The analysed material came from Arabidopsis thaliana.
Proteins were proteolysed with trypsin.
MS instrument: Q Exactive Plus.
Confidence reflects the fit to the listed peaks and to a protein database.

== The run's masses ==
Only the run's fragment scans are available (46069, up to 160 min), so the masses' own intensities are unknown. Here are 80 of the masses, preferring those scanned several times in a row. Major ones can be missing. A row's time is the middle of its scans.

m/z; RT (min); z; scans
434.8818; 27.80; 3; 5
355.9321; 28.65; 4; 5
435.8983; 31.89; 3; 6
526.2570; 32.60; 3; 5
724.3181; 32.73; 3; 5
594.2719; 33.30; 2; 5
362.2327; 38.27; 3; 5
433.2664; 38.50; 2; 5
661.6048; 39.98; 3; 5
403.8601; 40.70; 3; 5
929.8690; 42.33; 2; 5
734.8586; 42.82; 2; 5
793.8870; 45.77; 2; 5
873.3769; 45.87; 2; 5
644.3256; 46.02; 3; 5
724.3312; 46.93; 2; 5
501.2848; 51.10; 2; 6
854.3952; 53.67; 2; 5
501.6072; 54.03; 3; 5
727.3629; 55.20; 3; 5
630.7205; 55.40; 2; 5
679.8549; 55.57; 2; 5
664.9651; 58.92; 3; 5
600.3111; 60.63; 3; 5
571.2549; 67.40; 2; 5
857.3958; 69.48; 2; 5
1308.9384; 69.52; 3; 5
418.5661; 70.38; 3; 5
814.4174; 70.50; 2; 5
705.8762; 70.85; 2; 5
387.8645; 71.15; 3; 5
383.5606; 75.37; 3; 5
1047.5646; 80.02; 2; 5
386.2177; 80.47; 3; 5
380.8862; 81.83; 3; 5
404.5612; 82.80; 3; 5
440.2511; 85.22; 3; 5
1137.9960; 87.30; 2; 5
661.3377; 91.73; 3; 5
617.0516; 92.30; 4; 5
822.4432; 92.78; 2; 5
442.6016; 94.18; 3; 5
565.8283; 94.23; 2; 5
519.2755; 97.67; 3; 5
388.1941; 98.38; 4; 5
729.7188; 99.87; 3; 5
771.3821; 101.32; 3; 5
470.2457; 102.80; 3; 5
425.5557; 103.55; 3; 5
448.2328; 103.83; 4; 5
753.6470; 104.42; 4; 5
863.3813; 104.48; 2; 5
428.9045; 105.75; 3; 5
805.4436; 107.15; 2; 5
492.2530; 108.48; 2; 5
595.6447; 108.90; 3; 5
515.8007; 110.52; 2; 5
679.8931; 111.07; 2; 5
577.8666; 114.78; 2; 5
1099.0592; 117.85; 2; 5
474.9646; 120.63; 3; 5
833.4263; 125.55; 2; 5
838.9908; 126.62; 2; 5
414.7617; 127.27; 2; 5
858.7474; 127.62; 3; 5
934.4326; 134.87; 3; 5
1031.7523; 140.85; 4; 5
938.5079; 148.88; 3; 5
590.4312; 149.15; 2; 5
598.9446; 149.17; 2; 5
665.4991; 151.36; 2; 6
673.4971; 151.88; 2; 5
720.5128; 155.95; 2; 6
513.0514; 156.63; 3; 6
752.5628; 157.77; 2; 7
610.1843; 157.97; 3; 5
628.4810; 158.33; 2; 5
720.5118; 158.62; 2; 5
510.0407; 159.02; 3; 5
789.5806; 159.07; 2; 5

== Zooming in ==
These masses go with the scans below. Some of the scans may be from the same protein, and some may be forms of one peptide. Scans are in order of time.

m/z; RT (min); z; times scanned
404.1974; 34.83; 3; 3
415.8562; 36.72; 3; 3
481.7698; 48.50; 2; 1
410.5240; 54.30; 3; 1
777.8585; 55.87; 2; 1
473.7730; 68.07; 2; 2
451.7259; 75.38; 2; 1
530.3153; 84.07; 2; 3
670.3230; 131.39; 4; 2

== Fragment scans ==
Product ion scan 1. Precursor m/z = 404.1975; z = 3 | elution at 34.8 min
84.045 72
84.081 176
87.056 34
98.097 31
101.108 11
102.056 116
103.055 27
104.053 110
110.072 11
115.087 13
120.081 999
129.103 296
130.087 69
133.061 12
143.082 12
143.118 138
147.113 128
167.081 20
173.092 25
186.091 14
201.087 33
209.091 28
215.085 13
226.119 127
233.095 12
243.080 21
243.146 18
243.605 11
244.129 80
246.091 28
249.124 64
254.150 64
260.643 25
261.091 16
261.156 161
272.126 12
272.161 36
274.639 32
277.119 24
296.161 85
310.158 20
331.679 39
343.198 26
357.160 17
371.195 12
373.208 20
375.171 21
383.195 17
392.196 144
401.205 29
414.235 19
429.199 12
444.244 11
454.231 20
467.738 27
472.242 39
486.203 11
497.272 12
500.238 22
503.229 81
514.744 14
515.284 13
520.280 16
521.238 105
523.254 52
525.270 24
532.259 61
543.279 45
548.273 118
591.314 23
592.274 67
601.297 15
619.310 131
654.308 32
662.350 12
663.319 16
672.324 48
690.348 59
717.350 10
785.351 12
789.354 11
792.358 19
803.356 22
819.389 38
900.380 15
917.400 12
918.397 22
Peptide call: DAVYVAGQMEK, favoured; or IGRSFEEMNK, outside chance
The fragments do not clearly separate these candidates.
From: Pentatricopeptide repeat-containing protein At4g26800 (At4g26800, Q9SZ20), if the peptide is right
Fragment assignments under the best match:
84.05  imm E-H2O
84.08  imm K-NH3
101.11  imm K
102.06  imm E
104.05  imm M
129.10  y1-H2O+
130.09  y1-NH3+
147.11  y1+
520.28  a5+
548.27  b5+
591.31  a6+
592.27  y5+
601.30  b6-H2O+
619.31  b6+
663.32  y6+
918.40  b9-NH3+

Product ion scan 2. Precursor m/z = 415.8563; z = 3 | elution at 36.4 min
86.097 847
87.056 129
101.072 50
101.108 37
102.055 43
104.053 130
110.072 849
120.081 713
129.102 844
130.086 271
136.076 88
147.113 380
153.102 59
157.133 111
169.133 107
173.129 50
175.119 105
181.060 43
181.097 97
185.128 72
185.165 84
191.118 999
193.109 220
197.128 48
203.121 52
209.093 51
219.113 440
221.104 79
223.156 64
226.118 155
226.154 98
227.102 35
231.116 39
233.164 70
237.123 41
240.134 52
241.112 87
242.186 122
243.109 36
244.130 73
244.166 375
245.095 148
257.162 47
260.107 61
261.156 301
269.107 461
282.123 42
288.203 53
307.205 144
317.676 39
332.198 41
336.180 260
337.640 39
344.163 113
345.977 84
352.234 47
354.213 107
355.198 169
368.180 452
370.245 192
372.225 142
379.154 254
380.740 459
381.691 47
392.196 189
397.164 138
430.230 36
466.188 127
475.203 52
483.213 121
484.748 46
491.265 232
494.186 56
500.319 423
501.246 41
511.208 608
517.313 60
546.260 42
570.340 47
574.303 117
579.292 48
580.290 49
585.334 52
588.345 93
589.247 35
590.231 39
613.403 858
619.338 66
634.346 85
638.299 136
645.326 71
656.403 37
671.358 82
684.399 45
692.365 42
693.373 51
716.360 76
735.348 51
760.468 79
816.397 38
Peptide call: HMQNPM(+15.99)VMNK, secure
From: Hsp70-Hsp90 organizing protein 1 (HOP1, Q9LNB6)
Fragment assignments:
87.06  imm N
101.07  imm Q
101.11  imm K
104.05  imm M
110.07  imm H
129.10  y1-H2O+
130.09  y1-NH3+
147.11  y1+
241.11  a2+
244.13  y2-NH3+
261.16  y2+
269.11  b2+
336.18  y6-CH4SO++
344.16  PM(+15.99)V internal
368.18  y6++
379.15  b3-H2O+
392.20  y3+
397.16  b3+
475.20  PM(+15.99)VM internal
483.21  a4+
491.27  y4+
494.19  b4-NH3+
511.21  b4+
574.30  y5-CH4SO+
589.25  PM(+15.99)VMN internal
638.30  y5+
671.36  y6-CH4SO+
735.35  y6+
Apparently also in the isolation window: AFLKQPK [z=2] - b2+ 219.11, y2+ 244.17, b3+ 332.20, y3+ 372.23, y4+ 500.32, y5+ 613.40, y6+ 760.47

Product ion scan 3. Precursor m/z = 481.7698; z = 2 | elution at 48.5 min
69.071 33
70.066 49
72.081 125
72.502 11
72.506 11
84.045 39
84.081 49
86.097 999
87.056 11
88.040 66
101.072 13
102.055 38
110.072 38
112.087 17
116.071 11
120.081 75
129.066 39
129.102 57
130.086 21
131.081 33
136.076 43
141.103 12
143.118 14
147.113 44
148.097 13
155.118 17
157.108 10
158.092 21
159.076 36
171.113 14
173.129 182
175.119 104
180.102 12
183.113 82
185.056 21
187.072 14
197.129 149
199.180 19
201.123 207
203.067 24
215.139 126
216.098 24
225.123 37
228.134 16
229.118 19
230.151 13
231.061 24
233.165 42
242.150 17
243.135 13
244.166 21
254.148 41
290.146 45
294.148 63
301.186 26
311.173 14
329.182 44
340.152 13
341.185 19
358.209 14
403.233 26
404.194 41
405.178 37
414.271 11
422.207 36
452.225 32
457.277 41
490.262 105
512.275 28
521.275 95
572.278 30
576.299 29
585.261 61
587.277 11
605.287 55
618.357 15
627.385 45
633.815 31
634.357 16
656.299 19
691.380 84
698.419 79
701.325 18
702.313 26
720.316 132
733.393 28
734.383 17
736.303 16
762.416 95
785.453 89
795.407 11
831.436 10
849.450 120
Peptide call: ISAGIVQM(+15.99)K, secure
From: Hsp70-Hsp90 organizing protein 1 (HOP1, Q9LNB6)
Fragment assignments:
72.08  imm V
84.05  imm Q-NH3
84.08  imm K-NH3
86.10  imm L/I
101.07  imm Q
129.07  AG internal
129.10  y1-H2O+
130.09  y1-NH3+
131.08  SA-CO internal
143.12  GI-CO internal
147.11  y1+
159.08  SA internal
171.11  GI internal
173.13  a2+
183.11  b2-H2O+
201.12  b2+
216.10  SAG internal
228.13  VQ internal
230.15  y2-CH4SO+
242.15  AGI internal
244.17  a3+
254.15  b3-H2O+
294.15  y2+
301.19  a4+
311.17  b4-H2O+
329.18  b4+
358.21  y3-CH4SO+
404.19  y3-H2O+
405.18  y3-NH3+
422.21  y3+
457.28  y4-CH4SO+
521.28  y4+
627.39  y6-CH4SO+
634.36  y5+
691.38  y6+
698.42  y7-CH4SO+
762.42  y7+
785.45  y8-CH4SO+
831.44  y8-H2O+
849.45  y8+

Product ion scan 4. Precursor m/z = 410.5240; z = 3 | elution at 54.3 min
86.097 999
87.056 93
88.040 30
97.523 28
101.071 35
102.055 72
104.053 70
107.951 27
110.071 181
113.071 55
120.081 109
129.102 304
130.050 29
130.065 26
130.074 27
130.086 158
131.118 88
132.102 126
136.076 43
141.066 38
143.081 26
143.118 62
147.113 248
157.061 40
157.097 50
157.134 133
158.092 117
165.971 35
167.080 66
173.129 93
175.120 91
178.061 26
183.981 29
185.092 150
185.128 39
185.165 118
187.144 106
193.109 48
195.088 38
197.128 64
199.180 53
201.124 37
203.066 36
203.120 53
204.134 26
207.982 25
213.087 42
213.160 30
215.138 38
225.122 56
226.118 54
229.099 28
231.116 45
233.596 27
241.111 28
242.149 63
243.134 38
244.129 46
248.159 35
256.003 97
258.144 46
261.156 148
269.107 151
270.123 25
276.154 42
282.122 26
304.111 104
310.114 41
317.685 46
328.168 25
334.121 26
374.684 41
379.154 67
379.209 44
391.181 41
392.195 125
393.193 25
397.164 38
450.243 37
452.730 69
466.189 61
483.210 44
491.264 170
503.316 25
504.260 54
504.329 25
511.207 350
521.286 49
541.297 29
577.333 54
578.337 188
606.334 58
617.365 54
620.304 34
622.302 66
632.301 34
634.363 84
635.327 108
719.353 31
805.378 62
Compared with scan 2, this peptide measures about 16.00 Da lighter. Shared peaks include that scan's b2+, b3+, b4+, y1+, y2+, y3+ and y4+. Shifted by that mass: scan 2's y5+ to 622.30, y6+ to 719.35.
Peptide call: HMQNPMVMNK, secure
From: Hsp70-Hsp90 organizing protein 1 (HOP1, Q9LNB6)
Fragment assignments:
87.06  imm N
101.07  imm Q
104.05  imm M
110.07  imm H
129.10  y1-H2O+
130.09  y1-NH3+
147.11  y1+
241.11  a2+
244.13  y2-NH3+
261.16  y2+
269.11  b2+
328.17  PMV internal
379.15  b3-H2O+
392.20  y3+
397.16  b3+
483.21  a4+
491.26  y4+
511.21  b4+
622.30  y5+
719.35  y6+

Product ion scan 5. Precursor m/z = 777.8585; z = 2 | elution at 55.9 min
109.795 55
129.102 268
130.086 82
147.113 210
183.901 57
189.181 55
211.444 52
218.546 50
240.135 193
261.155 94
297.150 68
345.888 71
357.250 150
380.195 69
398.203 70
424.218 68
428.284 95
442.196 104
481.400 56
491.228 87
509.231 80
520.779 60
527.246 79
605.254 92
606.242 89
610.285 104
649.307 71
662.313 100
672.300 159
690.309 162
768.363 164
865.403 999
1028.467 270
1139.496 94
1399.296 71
Peptide call: (-17.03)-QKGTEYPGTGEYNK, secure
From: Peptide methionine sulfoxide reductase B2, chloroplastic (MSRB2, Q9C5C8)
Fragment assignments:
129.10  y1-H2O+
130.09  y1-NH3+
147.11  y1+
240.14  b2+
261.16  y2+
380.20  b4-H2O+
398.20  b4+
424.22  y3+
442.20  PGTGE internal
509.23  b5-H2O+
527.25  b5+
605.25  PGTGEY internal
610.29  y5+
662.31  a6+
672.30  b6-H2O+
690.31  b6+
865.40  y8+
1028.47  y9+
1139.50  y10-H2O+

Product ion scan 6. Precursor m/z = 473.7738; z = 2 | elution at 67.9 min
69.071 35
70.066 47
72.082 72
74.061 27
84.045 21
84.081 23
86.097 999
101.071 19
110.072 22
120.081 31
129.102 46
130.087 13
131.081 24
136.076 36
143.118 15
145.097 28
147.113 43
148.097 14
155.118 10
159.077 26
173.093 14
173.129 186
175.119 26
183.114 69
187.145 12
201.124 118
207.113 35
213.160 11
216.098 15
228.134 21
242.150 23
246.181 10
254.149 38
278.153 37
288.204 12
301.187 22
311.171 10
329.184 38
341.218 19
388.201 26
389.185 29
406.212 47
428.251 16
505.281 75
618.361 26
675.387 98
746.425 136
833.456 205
Compared with scan 3, the neutral mass is about 15.99 Da lighter. Shared peaks include scan 3's b2+, b4+ and y1+. Shifted by that mass: scan 3's y2+ to 278.15, y3+ to 406.21, y4+ to 505.28, y5+ to 618.36, y6+ to 675.39.
Peptide call: ISAGIVQMK, secure
From: Hsp70-Hsp90 organizing protein 1 (HOP1, Q9LNB6)
Fragment assignments:
72.08  imm V
84.05  imm Q-NH3
84.08  imm K-NH3
86.10  imm L/I
101.07  imm Q
129.10  y1-H2O+
130.09  y1-NH3+
131.08  SA-CO internal
147.11  y1+
159.08  SA internal
173.13  a2+
183.11  b2-H2O+
201.12  b2+
213.16  IV internal
216.10  SAG internal
228.13  VQ internal
242.15  AGI internal
254.15  b3-H2O+
278.15  y2+
301.19  a4+
311.17  b4-H2O+
329.18  b4+
341.22  IVQ internal
388.20  y3-H2O+
389.19  y3-NH3+
406.21  y3+
505.28  y4+
618.36  y5+
675.39  y6+
746.43  y7+
833.46  y8+

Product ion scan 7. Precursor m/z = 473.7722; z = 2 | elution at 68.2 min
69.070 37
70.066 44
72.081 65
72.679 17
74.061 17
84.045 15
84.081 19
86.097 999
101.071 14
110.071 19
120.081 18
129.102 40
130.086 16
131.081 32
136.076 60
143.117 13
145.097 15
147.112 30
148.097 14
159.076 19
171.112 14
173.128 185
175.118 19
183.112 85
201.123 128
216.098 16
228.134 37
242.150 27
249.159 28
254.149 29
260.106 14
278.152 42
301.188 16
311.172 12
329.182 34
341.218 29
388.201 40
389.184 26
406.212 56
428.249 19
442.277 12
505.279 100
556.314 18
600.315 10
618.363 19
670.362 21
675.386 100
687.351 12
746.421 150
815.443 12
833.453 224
Same precursor as scan 6 and at about the same time. The peaks in common include scan 6's y1+, y2+, y3+, y4+, y5+, y6+, y7+ and y8+.
Peptide call: ISAGIVQMK, secure
From: Hsp70-Hsp90 organizing protein 1 (HOP1, Q9LNB6)
Fragment assignments:
72.08  imm V
84.05  imm Q-NH3
84.08  imm K-NH3
86.10  imm L/I
101.07  imm Q
129.10  y1-H2O+
130.09  y1-NH3+
131.08  SA-CO internal
143.12  GI-CO internal
147.11  y1+
159.08  SA internal
171.11  GI internal
173.13  a2+
183.11  b2-H2O+
201.12  b2+
216.10  SAG internal
228.13  VQ internal
242.15  AGI internal
254.15  b3-H2O+
260.11  QM internal
278.15  y2+
301.19  a4+
311.17  b4-H2O+
329.18  b4+
341.22  IVQ internal
388.20  y3-H2O+
389.18  y3-NH3+
406.21  y3+
505.28  y4+
618.36  y5+
675.39  y6+
746.42  y7+
815.44  y8-H2O+
833.45  y8+

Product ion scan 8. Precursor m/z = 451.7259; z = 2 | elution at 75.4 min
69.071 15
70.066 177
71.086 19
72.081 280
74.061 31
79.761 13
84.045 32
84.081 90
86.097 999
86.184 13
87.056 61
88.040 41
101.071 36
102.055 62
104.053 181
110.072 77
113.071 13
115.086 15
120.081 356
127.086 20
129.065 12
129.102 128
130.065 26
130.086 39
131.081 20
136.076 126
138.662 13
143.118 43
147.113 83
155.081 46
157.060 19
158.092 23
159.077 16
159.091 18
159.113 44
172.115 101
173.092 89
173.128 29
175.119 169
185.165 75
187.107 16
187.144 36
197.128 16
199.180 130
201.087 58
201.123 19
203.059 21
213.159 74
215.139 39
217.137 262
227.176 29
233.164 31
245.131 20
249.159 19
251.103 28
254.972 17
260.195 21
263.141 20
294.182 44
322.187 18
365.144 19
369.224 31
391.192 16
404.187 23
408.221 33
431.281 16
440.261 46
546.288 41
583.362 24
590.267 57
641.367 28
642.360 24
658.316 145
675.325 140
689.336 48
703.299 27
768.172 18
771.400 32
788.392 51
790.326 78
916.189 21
Peptide call: MISYNFK, probable
From: Cytochrome P450 71B7 (CYP71B7, Q96514)
Fragment assignments:
84.08  imm K-NH3
86.10  imm L/I
87.06  imm N
104.05  imm M
120.08  imm F
129.10  y1-H2O+
130.09  y1-NH3+
136.08  imm Y
147.11  y1+
173.13  IS-CO internal
201.12  IS internal
217.14  a2+
245.13  b2+
251.10  SY internal
294.18  y2+
365.14  SYN internal
391.19  y3-NH3+
408.22  y3+
658.32  y5+
771.40  y6+

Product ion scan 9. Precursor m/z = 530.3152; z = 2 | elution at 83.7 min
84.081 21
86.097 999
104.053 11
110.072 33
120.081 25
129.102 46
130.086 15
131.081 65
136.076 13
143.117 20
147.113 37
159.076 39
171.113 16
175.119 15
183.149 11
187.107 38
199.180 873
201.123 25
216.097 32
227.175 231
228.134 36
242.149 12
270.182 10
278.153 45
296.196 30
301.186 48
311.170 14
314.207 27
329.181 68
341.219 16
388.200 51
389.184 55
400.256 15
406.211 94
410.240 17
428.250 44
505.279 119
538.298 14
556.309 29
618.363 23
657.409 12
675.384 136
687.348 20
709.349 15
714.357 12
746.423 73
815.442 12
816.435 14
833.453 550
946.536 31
Compared with scan 6, this peptide measures about 113.08 Da heavier. Recurring here: scan 6's y1+, y2+, y3+, y4+, y5+, y6+, y7+ and y8+. Moved by the same mass: scan 6's b2+ to 314.21 (b3+ here).
Peptide call: LISAGIVQMK, secure
From: Hsp70-Hsp90 organizing protein 1 (HOP1, Q9LNB6)
Fragment assignments:
84.08  imm K-NH3
86.10  imm L/I
104.05  imm M
129.10  y1-H2O+
130.09  y1-NH3+
131.08  SA-CO internal
143.12  GI-CO internal
147.11  y1+
159.08  SA internal
171.11  GI internal
199.18  a2+
201.12  IS internal
216.10  SAG internal
227.18  b2+
228.13  VQ internal
242.15  AGI internal
270.18  GIV internal
278.15  y2+
296.20  b3-H2O+
314.21  b3+
329.18  ISAG internal
341.22  IVQ internal
388.20  y3-H2O+
389.18  y3-NH3+
406.21  y3+
505.28  y4+
618.36  y5+
675.38  y6+
746.42  y7+
815.44  y8-H2O+
833.45  y8+
946.54  y9+

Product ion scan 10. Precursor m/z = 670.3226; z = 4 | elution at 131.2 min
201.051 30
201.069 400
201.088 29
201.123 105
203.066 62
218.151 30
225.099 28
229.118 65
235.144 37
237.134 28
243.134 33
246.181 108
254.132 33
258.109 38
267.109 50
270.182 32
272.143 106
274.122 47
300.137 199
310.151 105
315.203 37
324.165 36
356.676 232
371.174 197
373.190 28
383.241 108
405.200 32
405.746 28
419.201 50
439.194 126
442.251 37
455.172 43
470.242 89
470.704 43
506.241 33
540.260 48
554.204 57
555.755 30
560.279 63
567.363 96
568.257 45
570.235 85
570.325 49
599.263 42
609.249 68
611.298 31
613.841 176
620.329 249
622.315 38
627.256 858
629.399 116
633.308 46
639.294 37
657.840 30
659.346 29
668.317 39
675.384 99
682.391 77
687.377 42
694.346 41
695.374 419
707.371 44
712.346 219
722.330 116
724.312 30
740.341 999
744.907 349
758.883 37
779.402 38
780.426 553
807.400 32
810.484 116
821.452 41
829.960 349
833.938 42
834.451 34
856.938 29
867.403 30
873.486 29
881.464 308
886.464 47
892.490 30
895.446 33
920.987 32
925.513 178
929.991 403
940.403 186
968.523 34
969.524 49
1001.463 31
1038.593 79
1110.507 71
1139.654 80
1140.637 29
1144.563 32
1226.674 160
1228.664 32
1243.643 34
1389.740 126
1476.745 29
Peptide call: unidentified

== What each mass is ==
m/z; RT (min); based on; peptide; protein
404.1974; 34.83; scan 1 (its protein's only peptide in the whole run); DAVYVAGQMEK (uncertain); At4g26800, if the peptide is right (rests on one peptide)
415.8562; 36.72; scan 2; HMQNPM(+15.99)VMNK; HOP1
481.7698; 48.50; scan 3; ISAGIVQM(+15.99)K; HOP1
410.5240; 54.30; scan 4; HMQNPMVMNK; HOP1
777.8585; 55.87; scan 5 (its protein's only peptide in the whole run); (-17.03)-QKGTEYPGTGEYNK; MSRB2 (rests on one peptide)
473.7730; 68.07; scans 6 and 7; ISAGIVQMK; HOP1
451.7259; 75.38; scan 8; MISYNFK; CYP71B7
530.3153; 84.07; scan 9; LISAGIVQMK; HOP1
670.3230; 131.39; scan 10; unknown; -

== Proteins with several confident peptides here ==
- Scans 2, 3, 4, 6, 7 and 9: 3 peptides of Hsp70-Hsp90 organizing protein 1 (HOP1, Q9LNB6). These scans cover residues 550-559 and 563-572 of its 572 residues.